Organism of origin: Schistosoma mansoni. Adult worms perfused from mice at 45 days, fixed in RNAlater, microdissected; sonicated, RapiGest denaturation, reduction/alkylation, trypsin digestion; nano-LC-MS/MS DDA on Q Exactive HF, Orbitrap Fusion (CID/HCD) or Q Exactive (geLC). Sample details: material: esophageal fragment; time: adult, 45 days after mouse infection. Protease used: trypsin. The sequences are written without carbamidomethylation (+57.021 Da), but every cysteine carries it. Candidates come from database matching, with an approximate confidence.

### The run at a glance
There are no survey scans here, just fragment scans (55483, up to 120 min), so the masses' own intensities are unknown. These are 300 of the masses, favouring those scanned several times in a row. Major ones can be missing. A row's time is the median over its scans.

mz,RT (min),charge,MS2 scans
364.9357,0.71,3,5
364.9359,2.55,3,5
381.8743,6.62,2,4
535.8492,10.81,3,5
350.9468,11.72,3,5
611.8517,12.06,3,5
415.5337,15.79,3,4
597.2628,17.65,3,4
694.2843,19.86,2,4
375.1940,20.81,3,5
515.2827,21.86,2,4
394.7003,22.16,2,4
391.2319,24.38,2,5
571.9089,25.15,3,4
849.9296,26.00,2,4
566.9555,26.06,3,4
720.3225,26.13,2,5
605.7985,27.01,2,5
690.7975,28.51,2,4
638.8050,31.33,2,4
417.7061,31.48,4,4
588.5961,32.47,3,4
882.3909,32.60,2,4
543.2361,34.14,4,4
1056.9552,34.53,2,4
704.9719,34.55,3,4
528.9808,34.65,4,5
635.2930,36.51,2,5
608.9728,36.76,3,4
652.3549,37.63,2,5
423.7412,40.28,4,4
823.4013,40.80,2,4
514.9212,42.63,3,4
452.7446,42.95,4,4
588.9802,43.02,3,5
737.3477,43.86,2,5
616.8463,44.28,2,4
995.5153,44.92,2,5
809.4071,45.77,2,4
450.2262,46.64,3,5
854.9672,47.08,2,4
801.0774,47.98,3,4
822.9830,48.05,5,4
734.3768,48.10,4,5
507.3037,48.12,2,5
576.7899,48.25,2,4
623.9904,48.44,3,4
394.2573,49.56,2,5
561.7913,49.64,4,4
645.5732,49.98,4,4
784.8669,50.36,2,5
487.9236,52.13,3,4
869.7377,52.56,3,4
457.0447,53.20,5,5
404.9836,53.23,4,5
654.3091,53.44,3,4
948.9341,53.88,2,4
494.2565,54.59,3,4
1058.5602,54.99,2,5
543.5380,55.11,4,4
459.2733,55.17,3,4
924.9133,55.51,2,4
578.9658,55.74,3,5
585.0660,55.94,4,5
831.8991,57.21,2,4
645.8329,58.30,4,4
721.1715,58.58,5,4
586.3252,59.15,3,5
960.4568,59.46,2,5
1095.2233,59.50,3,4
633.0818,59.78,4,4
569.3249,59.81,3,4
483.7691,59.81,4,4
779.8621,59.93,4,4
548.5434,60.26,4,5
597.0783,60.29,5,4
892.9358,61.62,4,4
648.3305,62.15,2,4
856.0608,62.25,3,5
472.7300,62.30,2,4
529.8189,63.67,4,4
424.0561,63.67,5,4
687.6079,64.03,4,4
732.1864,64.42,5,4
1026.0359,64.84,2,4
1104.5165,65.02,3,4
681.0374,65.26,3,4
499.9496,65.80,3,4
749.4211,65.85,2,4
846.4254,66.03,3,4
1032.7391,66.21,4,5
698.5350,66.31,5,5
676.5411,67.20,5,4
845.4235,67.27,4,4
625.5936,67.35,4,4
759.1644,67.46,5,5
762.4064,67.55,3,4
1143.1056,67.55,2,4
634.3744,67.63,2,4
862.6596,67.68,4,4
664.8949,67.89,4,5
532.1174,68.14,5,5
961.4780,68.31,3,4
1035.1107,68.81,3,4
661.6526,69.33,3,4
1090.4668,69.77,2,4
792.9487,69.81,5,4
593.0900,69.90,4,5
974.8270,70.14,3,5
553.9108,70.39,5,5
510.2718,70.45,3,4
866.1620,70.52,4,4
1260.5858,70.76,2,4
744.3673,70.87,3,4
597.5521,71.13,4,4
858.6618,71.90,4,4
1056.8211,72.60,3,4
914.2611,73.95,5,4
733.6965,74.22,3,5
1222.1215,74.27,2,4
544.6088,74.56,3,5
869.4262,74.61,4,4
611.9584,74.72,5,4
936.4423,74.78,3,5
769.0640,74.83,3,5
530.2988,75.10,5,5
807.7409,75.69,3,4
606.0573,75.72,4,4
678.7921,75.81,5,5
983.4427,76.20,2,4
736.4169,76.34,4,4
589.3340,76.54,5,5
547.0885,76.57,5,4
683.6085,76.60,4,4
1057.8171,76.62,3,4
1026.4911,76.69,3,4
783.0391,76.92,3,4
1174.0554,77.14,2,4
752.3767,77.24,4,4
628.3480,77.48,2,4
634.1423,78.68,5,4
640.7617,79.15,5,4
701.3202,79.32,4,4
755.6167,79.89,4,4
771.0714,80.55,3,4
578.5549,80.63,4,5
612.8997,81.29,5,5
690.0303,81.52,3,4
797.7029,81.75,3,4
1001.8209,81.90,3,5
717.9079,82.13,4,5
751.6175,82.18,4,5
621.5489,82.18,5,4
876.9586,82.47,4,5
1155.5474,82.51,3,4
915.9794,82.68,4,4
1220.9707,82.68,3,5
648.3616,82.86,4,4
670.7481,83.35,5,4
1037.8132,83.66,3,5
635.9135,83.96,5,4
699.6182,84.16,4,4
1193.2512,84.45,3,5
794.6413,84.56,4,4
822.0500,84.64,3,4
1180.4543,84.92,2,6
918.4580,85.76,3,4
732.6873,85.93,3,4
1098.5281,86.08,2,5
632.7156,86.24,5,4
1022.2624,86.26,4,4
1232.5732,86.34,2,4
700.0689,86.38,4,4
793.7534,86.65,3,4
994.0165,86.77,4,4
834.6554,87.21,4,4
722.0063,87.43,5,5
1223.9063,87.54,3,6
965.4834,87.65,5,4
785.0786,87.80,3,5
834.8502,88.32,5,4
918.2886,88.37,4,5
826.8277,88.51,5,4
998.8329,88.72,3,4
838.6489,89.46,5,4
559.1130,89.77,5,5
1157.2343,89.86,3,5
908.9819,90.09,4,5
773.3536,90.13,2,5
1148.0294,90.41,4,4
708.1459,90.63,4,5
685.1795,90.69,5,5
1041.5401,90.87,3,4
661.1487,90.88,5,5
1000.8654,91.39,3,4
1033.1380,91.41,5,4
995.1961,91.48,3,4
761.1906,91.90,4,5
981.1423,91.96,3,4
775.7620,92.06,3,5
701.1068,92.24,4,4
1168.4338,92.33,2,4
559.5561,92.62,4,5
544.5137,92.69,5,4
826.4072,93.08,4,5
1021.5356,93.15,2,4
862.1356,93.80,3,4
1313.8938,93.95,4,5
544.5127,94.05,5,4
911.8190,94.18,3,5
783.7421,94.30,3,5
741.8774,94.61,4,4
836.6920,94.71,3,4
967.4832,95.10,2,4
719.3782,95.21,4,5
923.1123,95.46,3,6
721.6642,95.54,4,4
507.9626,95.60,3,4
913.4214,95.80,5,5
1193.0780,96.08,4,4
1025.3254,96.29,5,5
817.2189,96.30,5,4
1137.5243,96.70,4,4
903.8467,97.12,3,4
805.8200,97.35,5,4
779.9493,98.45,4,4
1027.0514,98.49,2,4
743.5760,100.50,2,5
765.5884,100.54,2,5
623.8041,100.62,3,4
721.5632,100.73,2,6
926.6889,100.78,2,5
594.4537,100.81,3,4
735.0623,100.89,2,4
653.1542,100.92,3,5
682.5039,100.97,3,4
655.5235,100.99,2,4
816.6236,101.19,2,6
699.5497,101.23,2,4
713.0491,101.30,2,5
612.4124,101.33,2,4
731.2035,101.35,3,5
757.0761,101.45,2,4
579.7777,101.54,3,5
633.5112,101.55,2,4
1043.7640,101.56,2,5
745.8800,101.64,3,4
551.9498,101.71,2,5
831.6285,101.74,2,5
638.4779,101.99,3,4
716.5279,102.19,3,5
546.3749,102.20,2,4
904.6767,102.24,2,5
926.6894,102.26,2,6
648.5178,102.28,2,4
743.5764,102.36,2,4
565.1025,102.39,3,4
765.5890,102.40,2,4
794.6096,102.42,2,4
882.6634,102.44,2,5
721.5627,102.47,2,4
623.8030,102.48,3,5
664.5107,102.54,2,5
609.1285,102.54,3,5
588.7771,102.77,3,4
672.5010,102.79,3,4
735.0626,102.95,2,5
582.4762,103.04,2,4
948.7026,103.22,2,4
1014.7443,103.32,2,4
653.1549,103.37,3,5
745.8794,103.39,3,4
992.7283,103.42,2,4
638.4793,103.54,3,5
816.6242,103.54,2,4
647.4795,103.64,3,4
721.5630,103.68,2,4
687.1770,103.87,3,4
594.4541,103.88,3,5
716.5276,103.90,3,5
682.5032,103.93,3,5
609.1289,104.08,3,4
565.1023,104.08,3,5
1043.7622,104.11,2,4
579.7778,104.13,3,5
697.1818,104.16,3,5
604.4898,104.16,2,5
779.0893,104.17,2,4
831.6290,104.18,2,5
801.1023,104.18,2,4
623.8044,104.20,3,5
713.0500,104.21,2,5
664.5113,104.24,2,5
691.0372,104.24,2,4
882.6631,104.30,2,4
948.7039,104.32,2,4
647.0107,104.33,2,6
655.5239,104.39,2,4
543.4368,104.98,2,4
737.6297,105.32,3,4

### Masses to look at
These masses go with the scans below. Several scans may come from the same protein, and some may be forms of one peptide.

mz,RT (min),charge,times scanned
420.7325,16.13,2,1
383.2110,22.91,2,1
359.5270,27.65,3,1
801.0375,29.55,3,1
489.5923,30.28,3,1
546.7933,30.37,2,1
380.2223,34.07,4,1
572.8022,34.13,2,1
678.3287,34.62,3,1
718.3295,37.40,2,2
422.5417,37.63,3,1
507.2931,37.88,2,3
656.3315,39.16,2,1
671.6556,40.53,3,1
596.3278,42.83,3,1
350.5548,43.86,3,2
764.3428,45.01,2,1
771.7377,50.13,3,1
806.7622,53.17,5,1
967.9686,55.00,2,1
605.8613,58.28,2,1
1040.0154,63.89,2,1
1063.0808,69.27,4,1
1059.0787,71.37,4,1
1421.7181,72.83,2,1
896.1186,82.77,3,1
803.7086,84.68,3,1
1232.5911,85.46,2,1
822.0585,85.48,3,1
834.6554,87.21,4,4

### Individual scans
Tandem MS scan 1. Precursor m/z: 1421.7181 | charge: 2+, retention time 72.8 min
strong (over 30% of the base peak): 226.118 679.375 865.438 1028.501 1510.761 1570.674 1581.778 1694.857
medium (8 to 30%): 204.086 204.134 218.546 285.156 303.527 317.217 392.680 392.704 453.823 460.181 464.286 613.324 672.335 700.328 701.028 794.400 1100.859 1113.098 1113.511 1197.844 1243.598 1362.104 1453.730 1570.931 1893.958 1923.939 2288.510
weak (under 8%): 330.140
First choice: ATAVNNTEFSILAGPTNIYADNTFIGK (0.90)
Ion assignments:
y14	1510.761
y9	1028.501
y15	1581.778
y8	865.438
y6	679.375
y16	1694.857
b3-H2O	226.118
y13	1453.730
y7	794.400
y4	464.286
b7	672.335
y3	317.217
internal-AVN	285.156
y2	204.134
internal-NNT	330.140

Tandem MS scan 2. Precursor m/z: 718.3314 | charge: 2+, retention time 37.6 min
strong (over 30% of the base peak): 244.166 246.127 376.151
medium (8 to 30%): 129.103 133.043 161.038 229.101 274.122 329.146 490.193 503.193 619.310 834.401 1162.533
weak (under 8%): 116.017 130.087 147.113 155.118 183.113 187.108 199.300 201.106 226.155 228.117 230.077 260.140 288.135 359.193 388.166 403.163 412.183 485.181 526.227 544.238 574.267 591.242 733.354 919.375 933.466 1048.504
First choice: CINDVTNPYDPK (0.99)
Ion assignments:
a2	246.127
y2	244.166
internal-PYD	376.151
y5	619.310
y10	1162.533
y7	834.401
a1	133.043
b2	274.122
b4	503.193
internal-NPYD	490.193
internal-NDV	329.146
y1-H2O	129.103
y2-H2O	226.155
y8	933.466
y1	147.113
y9	1048.504
y6	733.354
internal-ND	230.077
b3	388.166
y1-NH3	130.087
b4-H2O	485.181
y3	359.193

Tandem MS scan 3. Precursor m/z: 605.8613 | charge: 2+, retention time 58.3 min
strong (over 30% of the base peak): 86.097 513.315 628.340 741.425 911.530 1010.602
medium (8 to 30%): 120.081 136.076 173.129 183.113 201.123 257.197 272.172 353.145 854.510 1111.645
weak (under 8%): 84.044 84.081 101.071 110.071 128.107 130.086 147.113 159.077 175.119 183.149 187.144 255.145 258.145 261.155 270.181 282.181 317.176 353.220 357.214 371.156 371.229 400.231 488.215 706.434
First choice: VTVGLLDLQPR (0.99)
Ion assignments:
y8	911.530
y6	741.425
y4	513.315
y9	1010.602
Imm-L/I	86.097
y5	628.340
a2	173.129
b2	201.123
y7	854.510
b2-H2O	183.113
y2	272.172
y10	1111.645
internal-TVG	258.145
y2-NH3	255.145
y3	400.231
y1	175.119
b3-H2O	282.181
internal-TVGL	371.229
Imm-Q	101.071
b4	357.214
internal-VGL	270.181
Imm-Q-NH3	84.044

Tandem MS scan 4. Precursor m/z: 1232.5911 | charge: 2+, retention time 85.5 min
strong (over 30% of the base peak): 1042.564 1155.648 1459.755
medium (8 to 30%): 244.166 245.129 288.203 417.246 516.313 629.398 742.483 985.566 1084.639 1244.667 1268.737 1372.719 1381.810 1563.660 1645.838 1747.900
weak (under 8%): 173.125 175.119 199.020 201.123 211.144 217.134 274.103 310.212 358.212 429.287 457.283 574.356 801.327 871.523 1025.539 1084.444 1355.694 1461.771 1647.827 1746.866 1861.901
First choice: SLSGEEDTWSQCVNELLVELR (0.99)
Ion assignments:
y12	1459.755
y10	1244.667
y13	1645.838
y11	1372.719
y5	629.398
y8	985.566
y3	417.246
y2	288.203
y9	1084.639
y4	516.313
y6	742.483
y15	1861.901
y11-NH3	1355.694
y1	175.119
b2	201.123
b8-H2O	801.327
y7	871.523
internal-SGE	274.103

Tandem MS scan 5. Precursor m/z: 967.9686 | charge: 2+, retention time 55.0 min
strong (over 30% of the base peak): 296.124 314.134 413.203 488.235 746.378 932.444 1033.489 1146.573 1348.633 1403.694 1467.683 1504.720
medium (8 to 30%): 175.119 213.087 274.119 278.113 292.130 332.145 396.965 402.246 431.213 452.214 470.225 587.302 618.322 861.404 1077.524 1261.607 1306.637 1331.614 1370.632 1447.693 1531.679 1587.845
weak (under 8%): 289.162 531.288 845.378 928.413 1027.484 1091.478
First choice: [Acetyl]-STTVGVSDITADQSEINR (0.99)
Ion assignments:
y12	1348.633
y14	1504.720
b3-H2O	314.134
y9	1033.489
b5	488.235
b4-H2O	413.203
y10	1146.573
y6	746.378
y8	932.444
y7	861.404
b4	431.213
y11	1261.607
b3	332.145
y1	175.119
b6	587.302
y5	618.322
y3	402.246
y12-NH3	1331.614
y13	1447.693
b5-H2O	470.225
b2-H2O	213.087
y4	531.288
y2	289.162

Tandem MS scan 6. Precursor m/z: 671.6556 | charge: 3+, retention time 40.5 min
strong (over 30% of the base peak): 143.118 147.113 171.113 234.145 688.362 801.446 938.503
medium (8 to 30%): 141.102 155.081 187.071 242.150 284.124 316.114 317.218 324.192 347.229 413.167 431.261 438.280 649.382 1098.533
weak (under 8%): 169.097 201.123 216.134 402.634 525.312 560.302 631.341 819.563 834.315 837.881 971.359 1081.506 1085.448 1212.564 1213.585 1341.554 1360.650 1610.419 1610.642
First choice: AVAPGEEFNCHLGAENGIK (0.99)
Ion assignments:
a2	143.118
b2	171.113
y7	688.362
y8	801.446
y9	938.503
y1	147.113
internal-PGE	284.124
y4	431.261
y10	1098.533
internal-PGEE	413.167
internal-PG	155.081
b3	242.150
y3	317.218
internal-AP-CO	141.102
internal-GE	187.071
internal-GEE	316.114
y5	560.302
y6	631.341
y4++	216.134
y15++	837.881
internal-AP	169.097
y10-NH3	1081.506

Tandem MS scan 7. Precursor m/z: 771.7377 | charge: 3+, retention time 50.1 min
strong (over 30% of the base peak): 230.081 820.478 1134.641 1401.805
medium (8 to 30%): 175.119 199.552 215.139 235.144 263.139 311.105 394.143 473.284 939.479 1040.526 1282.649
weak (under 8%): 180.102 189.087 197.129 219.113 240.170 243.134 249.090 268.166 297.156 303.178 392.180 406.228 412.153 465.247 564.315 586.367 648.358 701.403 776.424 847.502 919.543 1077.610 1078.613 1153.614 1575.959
First choice: YM[Oxidation]TLSTAQPGIGGTVPHLGIQR (0.99)
Ion assignments:
y7	820.478
y11	1134.641
y14	1401.805
b2	311.105
y4	473.284
internal-TL	215.139
y1	175.119
b3-H2O	394.143
b3	412.153
y5	586.367
y10 isotope	1078.613
y10	1077.610
internal-PGI	268.166
y8	919.543
internal-ST	189.087
internal-VP	197.129
internal-M[Oxidation]T	249.090
y14++	701.403
internal-AQP	297.156
y2	303.178

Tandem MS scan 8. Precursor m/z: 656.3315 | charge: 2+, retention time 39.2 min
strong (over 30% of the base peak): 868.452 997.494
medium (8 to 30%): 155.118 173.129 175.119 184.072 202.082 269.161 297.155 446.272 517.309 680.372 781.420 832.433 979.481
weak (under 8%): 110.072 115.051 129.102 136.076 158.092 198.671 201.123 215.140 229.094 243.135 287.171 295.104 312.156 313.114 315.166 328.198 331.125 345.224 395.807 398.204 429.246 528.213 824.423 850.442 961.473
First choice: GGSIESTYATGLR (0.99)
Ion assignments:
y8	868.452
y9	997.494
y7	781.420
y6	680.372
y9-H2O	979.481
y5	517.309
internal-SI-CO	173.129
y4	446.272
b3	202.082
b4-H2O	297.155
b3-H2O	184.072
y1	175.119
a4	287.171
y3	345.224
y8-H2O	850.442
internal-SI	201.123
Imm-Y	136.076
internal-IE-CO	215.140
internal-IE	243.135
y1-NH3	158.092
b4	315.166
y3-NH3	328.198
y4-NH3	429.246
b2	115.051

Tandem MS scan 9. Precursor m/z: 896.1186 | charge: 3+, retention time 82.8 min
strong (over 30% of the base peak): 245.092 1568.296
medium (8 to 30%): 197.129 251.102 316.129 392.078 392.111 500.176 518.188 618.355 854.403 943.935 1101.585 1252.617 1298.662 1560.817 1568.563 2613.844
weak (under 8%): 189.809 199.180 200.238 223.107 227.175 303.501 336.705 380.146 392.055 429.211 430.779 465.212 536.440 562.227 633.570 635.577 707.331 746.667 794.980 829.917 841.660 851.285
First choice: FN[Ammonia-loss]ASDITEVVFEHLSPAIDKDSIR (0.40)
Ion assignments:
b2	245.092
b3	316.129
y10	1101.585
b5-H2O	500.176
y5	618.355
b5	518.188

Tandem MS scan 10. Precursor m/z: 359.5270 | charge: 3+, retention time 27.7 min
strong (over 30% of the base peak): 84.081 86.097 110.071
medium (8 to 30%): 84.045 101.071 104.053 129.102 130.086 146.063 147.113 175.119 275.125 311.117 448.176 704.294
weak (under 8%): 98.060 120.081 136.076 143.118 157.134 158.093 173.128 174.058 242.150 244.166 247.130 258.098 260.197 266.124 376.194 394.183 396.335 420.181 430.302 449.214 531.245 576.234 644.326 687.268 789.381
First choice: [Acetyl]-MHHQAGLIK (0.99)
Ion assignments:
Imm-L/I	86.097
Imm-K-NH3	84.081
Imm-H	110.071
y1-H2O	129.102
b6	704.294
y1-NH3	130.086
y1	147.113
Imm-M	104.053
a1	146.063
b2	311.117
Imm-Q-NH3	84.045
b3	448.176
Imm-Q	101.071
internal-HH	275.125
y2	260.197
y4	430.302
a3	420.181
b4	576.234
b6-NH3	687.268
internal-HQ	266.124
internal-HH-CO	247.130
internal-AGL	242.150
b1	174.058
internal-HQAG	394.183

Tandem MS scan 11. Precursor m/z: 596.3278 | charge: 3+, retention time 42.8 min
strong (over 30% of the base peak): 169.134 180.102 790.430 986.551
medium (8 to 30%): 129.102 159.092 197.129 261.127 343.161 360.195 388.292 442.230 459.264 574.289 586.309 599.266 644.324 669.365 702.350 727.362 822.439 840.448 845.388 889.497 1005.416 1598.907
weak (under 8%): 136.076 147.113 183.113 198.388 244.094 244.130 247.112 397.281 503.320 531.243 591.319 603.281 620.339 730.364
First choice: LM[Oxidation]VVDQVPVSAEDKIK (0.99)
Ion assignments:
y9	986.551
y7	790.430
y1-H2O	129.102
b6	702.350
b3	360.195
y8	889.497
b2	261.127
b5	574.289
b2-CH4SO	197.129
internal-VDQ	343.161
b4	459.264
internal-PVSAED	599.266
internal-VVDQ	442.230
y3	388.292
y1	147.113
internal-DQ	244.094
y4	503.320
internal-DK	244.130
internal-M[Oxidation]V	247.112

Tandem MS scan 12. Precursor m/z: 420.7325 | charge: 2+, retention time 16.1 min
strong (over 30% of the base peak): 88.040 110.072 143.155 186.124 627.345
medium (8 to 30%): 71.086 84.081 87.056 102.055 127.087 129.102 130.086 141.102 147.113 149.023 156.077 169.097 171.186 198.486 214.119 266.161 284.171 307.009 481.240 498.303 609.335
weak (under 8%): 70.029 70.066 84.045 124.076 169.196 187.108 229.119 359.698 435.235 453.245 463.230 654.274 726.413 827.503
First choice: NVETLHK (0.99)
Ion assignments:
a2	186.124
y5	627.345
Imm-H	110.072
y4	498.303
Imm-K-NH3	84.081
y2	284.171
internal-ETLH	481.240
y5-H2O	609.335
a1	87.056
y1-H2O	129.102
y2-H2O	266.161
y1	147.113
Imm-E	102.055
b2	214.119
y1-NH3	130.086
Imm-E-H2O	84.045
y6	726.413
internal-VE	229.119

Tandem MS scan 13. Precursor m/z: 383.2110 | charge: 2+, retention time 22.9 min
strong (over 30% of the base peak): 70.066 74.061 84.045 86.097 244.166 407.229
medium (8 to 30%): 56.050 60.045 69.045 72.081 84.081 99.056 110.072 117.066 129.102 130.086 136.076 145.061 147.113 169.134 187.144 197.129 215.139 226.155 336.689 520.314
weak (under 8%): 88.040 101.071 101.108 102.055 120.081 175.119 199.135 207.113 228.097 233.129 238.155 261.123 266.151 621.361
First choice: GSTIYPK (0.99)
Ion assignments:
y2	244.166
y3	407.229
Imm-L/I	86.097
Imm-P	70.066
Imm-T	74.061
Imm-K-NH3	84.081
y1-H2O	129.102
y1	147.113
a2	117.066
internal-TI-CO	187.144
Imm-Y	136.076
y4	520.314
Imm-S	60.045
y2-H2O	226.155
b2	145.061
y1-NH3	130.086
internal-TI-H2O	197.129
internal-TI	215.139
b3-H2O	228.097
internal-YP-CO	233.129
y5	621.361
internal-YP	261.123
Imm-K	101.108

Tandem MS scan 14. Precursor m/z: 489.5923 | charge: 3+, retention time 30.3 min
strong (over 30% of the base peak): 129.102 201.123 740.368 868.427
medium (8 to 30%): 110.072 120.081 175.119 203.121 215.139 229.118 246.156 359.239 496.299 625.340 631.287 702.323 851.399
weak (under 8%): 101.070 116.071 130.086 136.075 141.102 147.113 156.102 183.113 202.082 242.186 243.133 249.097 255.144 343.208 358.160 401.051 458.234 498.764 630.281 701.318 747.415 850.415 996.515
First choice: DIELKQDEHLAR (0.99)
Ion assignments:
a2	201.123
y7	868.427
y6	740.368
y1	175.119
y3	359.239
y5	625.340
y2	246.156
b2	229.118
y4	496.299
Imm-H	110.072
y7-NH3	851.399
internal-IE-CO	215.139
y7-H2O	850.415
b3	358.160
y8	996.515
internal-IE	243.133
internal-LK	242.186
Imm-Q	101.070
y8++	498.764

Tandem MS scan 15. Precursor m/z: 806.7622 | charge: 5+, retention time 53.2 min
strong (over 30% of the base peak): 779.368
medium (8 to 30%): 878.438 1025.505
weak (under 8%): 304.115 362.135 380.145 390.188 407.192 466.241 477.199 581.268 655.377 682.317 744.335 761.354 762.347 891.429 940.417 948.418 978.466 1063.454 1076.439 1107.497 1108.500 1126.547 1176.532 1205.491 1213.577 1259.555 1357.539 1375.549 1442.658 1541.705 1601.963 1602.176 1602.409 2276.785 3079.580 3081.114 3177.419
First choice: ESYISYPSYEIDNTPSQSSFGHLNHLN[Deamidated]HDEYQTR (0.55)
Ion assignments:
b27++	1541.705
b3-H2O	362.135
y8	1063.454
b3	380.145
y7	948.418
y12-NH3++	762.347
y9	1176.532

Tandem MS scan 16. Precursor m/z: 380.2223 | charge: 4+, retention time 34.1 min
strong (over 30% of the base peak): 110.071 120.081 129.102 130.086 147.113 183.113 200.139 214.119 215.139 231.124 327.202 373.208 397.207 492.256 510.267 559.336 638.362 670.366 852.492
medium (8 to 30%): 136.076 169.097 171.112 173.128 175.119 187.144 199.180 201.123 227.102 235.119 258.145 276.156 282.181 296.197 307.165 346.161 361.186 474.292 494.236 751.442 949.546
First choice: VNLLEPTIKHPEK (0.99)
Ion assignments:
y3	373.208
y1-H2O	129.102
b2	214.119
y1	147.113
y4	510.267
y5	638.362
y7	852.492
internal-TI	215.139
Imm-H	110.071
b3	327.202
y4-H2O	492.256
y1-NH3	130.086
y8	949.546
internal-TI-CO	187.144
y6	751.442
internal-EP	227.102
y2-H2O	258.145
y2	276.156
internal-HP	235.119

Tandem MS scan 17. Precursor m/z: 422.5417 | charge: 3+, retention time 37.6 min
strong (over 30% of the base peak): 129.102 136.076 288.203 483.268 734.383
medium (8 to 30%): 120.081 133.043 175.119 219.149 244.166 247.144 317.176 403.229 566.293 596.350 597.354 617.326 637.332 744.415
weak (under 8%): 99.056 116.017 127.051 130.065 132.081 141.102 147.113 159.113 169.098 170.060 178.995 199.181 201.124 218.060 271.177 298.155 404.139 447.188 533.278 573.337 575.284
First choice: CGWKPAYDIR (0.99)
Ion assignments:
y2	288.203
y6	734.383
Imm-Y	136.076
y1	175.119
y3	403.229
y4	566.293
y5	637.332
a1	133.043
b2	218.060
internal-PAYD	447.188
b3	404.139
internal-PA	169.098
y2-NH3	271.177
internal-PA-CO	141.102

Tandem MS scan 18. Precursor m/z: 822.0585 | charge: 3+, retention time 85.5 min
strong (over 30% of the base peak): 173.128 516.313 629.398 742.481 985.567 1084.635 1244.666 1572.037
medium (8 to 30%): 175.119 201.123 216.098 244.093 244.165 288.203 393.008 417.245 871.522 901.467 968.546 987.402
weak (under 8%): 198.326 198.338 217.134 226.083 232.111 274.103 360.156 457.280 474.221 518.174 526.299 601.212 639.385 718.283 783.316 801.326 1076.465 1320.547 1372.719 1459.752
The same neutral mass as scan 4, in a different charge state and at about the same time. Recurring here: that scan's y5, y6, y7, y8, y9, y10, y11 and y12.
First choice: SLSGEEDTWSQCVNELLVELR (0.99)
Ion assignments:
y8	985.567
y5	629.398
y6	742.481
y10	1244.666
a2	173.128
y4	516.313
y9	1084.635
y2	288.203
y3	417.245
y7	871.522
b2	201.123
y1	175.119
internal-NE	244.093
internal-SQ	216.098
y8-NH3	968.546
b9-H2O	987.402
y12	1459.752
b8-H2O	801.326
internal-SGE	274.103
y11	1372.719
internal-NE-H2O	226.083
b7	718.283
b5	474.221

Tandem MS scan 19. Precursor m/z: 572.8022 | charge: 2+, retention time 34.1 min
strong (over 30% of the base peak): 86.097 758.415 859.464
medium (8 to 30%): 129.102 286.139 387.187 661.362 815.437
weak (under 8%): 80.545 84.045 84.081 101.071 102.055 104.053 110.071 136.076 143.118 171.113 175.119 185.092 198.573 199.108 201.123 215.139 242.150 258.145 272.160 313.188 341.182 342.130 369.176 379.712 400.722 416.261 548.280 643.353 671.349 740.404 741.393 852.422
First choice: DGITPSGTLQR (0.99)
Ion assignments:
y7	758.415
Imm-L/I	86.097
y8	859.464
y6	661.362
b4	387.187
b3	286.139
y1	175.119
a3	258.145
internal-IT	215.139
b4-H2O	369.176
y7-NH3	741.393
internal-PS	185.092
internal-GI	171.113
Imm-Q-NH3	84.045
y7++	379.712
internal-GI-CO	143.118
internal-GIT	272.160
internal-TP	199.108
Imm-Q	101.071
y3	416.261
internal-LQ	242.150
y6-H2O	643.353
y7-H2O	740.404

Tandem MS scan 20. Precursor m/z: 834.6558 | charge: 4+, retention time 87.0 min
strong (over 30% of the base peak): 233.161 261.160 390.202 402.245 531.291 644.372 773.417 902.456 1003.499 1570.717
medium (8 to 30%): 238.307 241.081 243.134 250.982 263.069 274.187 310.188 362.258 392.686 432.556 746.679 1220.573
First choice: FLEIYKDEAERFDTVLM[Oxidation]DTTEELEQVR (0.90)
Ion assignments:
y7	902.456
y6	773.417
y8	1003.499
y4	531.291
b3	390.202
y5	644.372
b2	261.160
y3	402.245
b10-H2O	1220.573
internal-M[Oxidation]D	263.069
internal-LE	243.134
y2	274.187

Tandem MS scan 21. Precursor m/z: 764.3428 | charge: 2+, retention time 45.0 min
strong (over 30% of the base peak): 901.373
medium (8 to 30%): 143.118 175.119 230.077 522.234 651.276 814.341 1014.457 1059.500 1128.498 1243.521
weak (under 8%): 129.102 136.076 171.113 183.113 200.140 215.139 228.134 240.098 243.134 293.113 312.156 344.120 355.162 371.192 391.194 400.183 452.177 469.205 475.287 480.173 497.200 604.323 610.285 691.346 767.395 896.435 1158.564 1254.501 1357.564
First choice: GLNDNISYEMTDR (0.99)
Ion assignments:
y7	901.373
y8	1014.457
y6	814.341
y9	1128.498
y1	175.119
a2	143.118
y10	1243.521
y5	651.276
y4	522.234
internal-ND	230.077
y11	1357.564
y3	391.194
b2	171.113
internal-NDN	344.120
Imm-Y	136.076
internal-LN-CO	200.140
b4	400.183
b6-NH3	610.285
internal-LN	228.134
b5-NH3	497.200
internal-YE	293.113

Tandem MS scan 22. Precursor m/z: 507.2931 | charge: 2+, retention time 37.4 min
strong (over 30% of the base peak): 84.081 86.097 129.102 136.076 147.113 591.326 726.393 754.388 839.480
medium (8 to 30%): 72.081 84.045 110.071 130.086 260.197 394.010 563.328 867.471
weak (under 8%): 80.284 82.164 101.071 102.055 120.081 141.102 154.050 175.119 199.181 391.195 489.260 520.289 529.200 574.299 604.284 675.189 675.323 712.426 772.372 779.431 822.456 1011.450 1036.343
First choice: RSLYAYLK (0.98)
Ion assignments:
Imm-L/I	86.097
b6	754.388
Imm-Y	136.076
a6	726.393
b5	591.326
y1	147.113
y1-H2O	129.102
Imm-K-NH3	84.081
a7	839.480
y1-NH3	130.086
a5	563.328
y2	260.197
b7	867.471
b4	520.289
b5-NH3	574.299

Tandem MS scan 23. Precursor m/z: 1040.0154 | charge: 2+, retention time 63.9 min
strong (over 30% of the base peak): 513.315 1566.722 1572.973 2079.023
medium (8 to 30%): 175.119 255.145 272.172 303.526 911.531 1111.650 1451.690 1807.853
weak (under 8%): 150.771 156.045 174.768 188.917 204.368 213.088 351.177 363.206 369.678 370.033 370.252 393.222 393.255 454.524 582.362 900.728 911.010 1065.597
First choice: CDNEPN[Ammonia-loss]RVTVGLLDLQPR (0.20); or CDN[Ammonia-loss]EPNRVTVGLLDLQPR (0.20)
Ion assignments (top candidate):
parent	2079.023
b14	1566.722
y4	513.315
y2-NH3	255.145
y8	911.531
y10	1111.650
y2	272.172
b13	1451.690
y1	175.119
b16	1807.853
internal-PN[Ammonia-loss]R	351.177

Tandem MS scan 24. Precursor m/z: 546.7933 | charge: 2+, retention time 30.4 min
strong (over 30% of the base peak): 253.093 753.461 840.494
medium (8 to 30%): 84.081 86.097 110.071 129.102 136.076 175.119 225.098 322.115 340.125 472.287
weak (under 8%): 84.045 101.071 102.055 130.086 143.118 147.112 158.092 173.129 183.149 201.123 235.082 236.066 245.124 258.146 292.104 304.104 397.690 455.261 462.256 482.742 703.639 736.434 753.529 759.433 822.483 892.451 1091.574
First choice: DHSPAIPISR (0.90)
Ion assignments:
y7	753.461
b2	253.093
y8	840.494
b3	340.125
Imm-L/I	86.097
y4	472.287
Imm-H	110.071
a2	225.098
b3-H2O	322.115
y1	175.119
y8-H2O	822.483
internal-IS-CO	173.129
y4-NH3	455.261
b2-H2O	235.082
y2-NH3	245.124
y7-NH3	736.434
internal-IS	201.123
y1-NH3	158.092

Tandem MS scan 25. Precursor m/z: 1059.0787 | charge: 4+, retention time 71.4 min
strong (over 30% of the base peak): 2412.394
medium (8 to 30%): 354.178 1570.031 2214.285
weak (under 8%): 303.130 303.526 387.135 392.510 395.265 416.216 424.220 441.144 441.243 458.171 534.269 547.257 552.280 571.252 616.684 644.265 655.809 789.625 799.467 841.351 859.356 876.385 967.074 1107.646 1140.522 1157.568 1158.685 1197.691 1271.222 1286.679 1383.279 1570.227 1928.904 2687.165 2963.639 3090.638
First choice: TSNLMNSQPALLPTPQQPTPSVGTVATIQLEVPRPPAIIR (0.60)
Ion assignments:
y23	2412.394
internal-PQQ	354.178
y21	2214.285
y28	2963.639
y26++	1383.279
b8	876.385
internal-PALL	395.265
b11-NH3	1140.522
b11	1157.568
b3	303.130
b4	416.216
b6-NH3	644.265
y23-H2O++	1197.691
internal-PTPQQ	552.280
y21++	1107.646
b5	547.257
b8-NH3	859.356
internal-PTPQ	424.220

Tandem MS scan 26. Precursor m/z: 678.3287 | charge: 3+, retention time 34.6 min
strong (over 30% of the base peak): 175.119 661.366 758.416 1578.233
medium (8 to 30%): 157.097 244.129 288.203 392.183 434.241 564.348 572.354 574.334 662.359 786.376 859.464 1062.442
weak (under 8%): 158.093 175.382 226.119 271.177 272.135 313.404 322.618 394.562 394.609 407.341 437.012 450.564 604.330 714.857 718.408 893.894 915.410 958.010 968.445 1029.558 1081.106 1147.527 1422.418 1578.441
Against scan 19, the neutral mass is about 888.37 Da heavier. The peaks in common include scan 19's y1, y6, y7 and y8.
First choice: VGSMDNERDGITPSGTLQR (0.90)
Ion assignments:
y7	758.416
y1	175.119
y6	661.366
b2	157.097
y5	574.334
y8	859.464
b3	244.129
y1-NH3	158.093
internal-RD	272.135
b3-H2O	226.119

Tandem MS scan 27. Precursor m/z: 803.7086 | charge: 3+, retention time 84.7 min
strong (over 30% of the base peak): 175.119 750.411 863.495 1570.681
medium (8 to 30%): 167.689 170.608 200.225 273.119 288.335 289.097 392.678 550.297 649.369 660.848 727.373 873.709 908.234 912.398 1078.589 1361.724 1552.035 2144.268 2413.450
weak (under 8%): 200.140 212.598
First choice: QVYNMFECQMSQLTVFLDR (0.90)
Ion assignments:
y6	750.411
y7	863.495
y1	175.119
y9	1078.589
b7	912.398
internal-CQ	289.097
y5	649.369
y4	550.297
y2-NH3	273.119
a2	200.140

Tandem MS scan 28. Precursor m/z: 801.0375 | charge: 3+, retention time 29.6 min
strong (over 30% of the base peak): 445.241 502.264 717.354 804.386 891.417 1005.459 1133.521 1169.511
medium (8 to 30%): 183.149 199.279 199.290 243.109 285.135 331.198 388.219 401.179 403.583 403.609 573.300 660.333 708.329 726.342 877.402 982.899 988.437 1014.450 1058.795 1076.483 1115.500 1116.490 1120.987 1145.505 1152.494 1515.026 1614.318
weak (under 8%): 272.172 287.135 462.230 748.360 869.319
First choice: TGQNPIDGGTNGGVGANSSGSAGGGPSK (0.99)
Ion assignments:
y14	1133.521
y10	804.386
y12	1005.459
y9	717.354
y11	891.417
y6	502.264
b13	1169.511
y5	445.241
b4	401.179
y3	331.198
y7	573.300
y8	660.333
y14-NH3	1116.490
b13-NH3	1152.494
internal-QN	243.109
y4	388.219
y12-NH3	988.437
b7	726.342
y14-H2O	1115.500
b7-H2O	708.329
b3	287.135

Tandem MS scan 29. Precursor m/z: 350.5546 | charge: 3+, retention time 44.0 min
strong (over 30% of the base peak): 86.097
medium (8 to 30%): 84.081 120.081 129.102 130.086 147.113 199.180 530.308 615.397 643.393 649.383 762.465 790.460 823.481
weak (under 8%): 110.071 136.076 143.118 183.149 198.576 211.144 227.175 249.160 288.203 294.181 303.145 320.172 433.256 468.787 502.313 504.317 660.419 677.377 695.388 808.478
First choice: ILYRPLFK (0.99)
Ion assignments:
Imm-L/I	86.097
Imm-K-NH3	84.081
Imm-F	120.081
y1-H2O	129.102
y1-NH3	130.086
b5	643.393
y1	147.113
internal-LYRP	530.308
a5	615.397
y6	823.481
a2	199.180
y2	294.181
internal-LYR	433.256
Imm-Y	136.076
internal-YR	320.172
y5	660.419
y4	504.317
internal-PL	211.144
y7++	468.787
internal-PL-CO	183.149
b2	227.175

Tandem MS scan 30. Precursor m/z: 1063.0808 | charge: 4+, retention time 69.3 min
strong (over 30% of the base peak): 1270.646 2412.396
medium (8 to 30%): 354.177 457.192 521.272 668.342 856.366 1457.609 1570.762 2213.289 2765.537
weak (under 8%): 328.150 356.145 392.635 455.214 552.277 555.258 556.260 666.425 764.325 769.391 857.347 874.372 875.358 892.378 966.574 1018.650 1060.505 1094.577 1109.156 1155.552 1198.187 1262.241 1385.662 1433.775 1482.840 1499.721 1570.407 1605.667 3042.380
First choice: TSNLM[Oxidation]NSQPALLPTPQQPTPSVGTVATIQLEVPRPPAIIR (0.60)
Ion assignments:
y23	2412.396
internal-PQQ	354.177
y26	2765.537
b8-H2O	874.372
internal-PTPQQ	552.277
b8	892.378
y23-NH3++	1198.187
b8-NH3	875.358
y9	1018.650
b7	764.325
b11-H2O	1155.552
y6	666.425

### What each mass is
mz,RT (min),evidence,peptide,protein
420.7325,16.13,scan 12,NVETLHK,DUF4139 domain-containing protein (A0A5K4ENJ7)
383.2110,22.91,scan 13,GSTIYPK,DUF4139 domain-containing protein (A0A5K4ENJ7)
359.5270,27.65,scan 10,[Acetyl]-MHHQAGLIK,DUF4139 domain-containing protein (A0A5K4ENJ7)
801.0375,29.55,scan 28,TGQNPIDGGTNGGVGANSSGSAGGGPSK,DUF4139 domain-containing protein (A0A5K4ENJ7)
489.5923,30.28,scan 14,DIELKQDEHLAR,DUF4139 domain-containing protein (A0A5K4ENJ7)
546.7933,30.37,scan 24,DHSPAIPISR,DUF4139 domain-containing protein (A0A5K4ENJ7)
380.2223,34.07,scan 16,VNLLEPTIKHPEK,DUF4139 domain-containing protein (A0A5K4ENJ7)
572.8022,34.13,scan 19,DGITPSGTLQR,DUF4139 domain-containing protein (A0A5K4ENJ7)
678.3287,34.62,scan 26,VGSMDNERDGITPSGTLQR,a variant or close relative of DUF4139 domain-containing protein (A0A5K4ENJ7)
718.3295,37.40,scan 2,CINDVTNPYDPK,DUF4139 domain-containing protein (A0A5K4ENJ7)
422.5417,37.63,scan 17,CGWKPAYDIR,DUF4139 domain-containing protein (A0A5K4ENJ7)
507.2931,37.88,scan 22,RSLYAYLK,DUF4139 domain-containing protein (A0A5K4ENJ7)
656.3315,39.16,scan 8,GGSIESTYATGLR,DUF4139 domain-containing protein (A0A5K4ENJ7)
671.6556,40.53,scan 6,AVAPGEEFNCHLGAENGIK,DUF4139 domain-containing protein (A0A5K4ENJ7)
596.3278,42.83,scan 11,LM[Oxidation]VVDQVPVSAEDKIK,DUF4139 domain-containing protein (A0A5K4ENJ7)
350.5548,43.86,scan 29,ILYRPLFK,DUF4139 domain-containing protein (A0A5K4ENJ7)
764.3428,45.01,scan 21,GLNDNISYEMTDR,DUF4139 domain-containing protein (A0A5K4ENJ7)
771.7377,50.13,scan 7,YM[Oxidation]TLSTAQPGIGGTVPHLGIQR,DUF4139 domain-containing protein (A0A5K4ENJ7)
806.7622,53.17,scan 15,ESYISYPSYEIDNTPSQSSFGHLNHLN[Deamidated]HDEYQTR (uncertain),"DUF4139 domain-containing protein (A0A5K4ENJ7), if the peptide is right"
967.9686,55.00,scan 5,[Acetyl]-STTVGVSDITADQSEINR,DUF4139 domain-containing protein (A0A5K4ENJ7)
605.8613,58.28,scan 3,VTVGLLDLQPR,DUF4139 domain-containing protein (A0A5K4ENJ7)
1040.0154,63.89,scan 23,CDNEPN[Ammonia-loss]RVTVGLLDLQPR (only a guess),"DUF4139 domain-containing protein (A0A5K4ENJ7), if the peptide is right"
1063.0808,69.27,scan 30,TSNLM[Oxidation]NSQPALLPTPQQPTPSVGTVATIQLEVPRPPAIIR (uncertain),"DUF4139 domain-containing protein (A0A5K4ENJ7), if the peptide is right"
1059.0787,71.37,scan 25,TSNLMNSQPALLPTPQQPTPSVGTVATIQLEVPRPPAIIR (uncertain),"DUF4139 domain-containing protein (A0A5K4ENJ7), if the peptide is right"
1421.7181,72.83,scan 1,ATAVNNTEFSILAGPTNIYADNTFIGK,DUF4139 domain-containing protein (A0A5K4ENJ7)
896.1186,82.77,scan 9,FN[Ammonia-loss]ASDITEVVFEHLSPAIDKDSIR (only a guess),"DUF4139 domain-containing protein (A0A5K4ENJ7), if the peptide is right"
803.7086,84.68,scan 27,QVYNMFECQMSQLTVFLDR,DUF4139 domain-containing protein (A0A5K4ENJ7)
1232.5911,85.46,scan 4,SLSGEEDTWSQCVNELLVELR,DUF4139 domain-containing protein (A0A5K4ENJ7)
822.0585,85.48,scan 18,SLSGEEDTWSQCVNELLVELR,DUF4139 domain-containing protein (A0A5K4ENJ7)
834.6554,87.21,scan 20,FLEIYKDEAERFDTVLM[Oxidation]DTTEELEQVR,DUF4139 domain-containing protein (A0A5K4ENJ7)

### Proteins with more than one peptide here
- Scans 1, 2, 3, 4, 5, 6, 7, 8, 10, 11, 12, 13, 14, 16, 17, 18, 19, 20, 21, 22, 24, 26, 27, 28 and 29: 24 peptides of DUF4139 domain-containing protein (A0A5K4ENJ7) or of its close relatives. Scans 9, 15, 23, 25 and 30 may belong here too.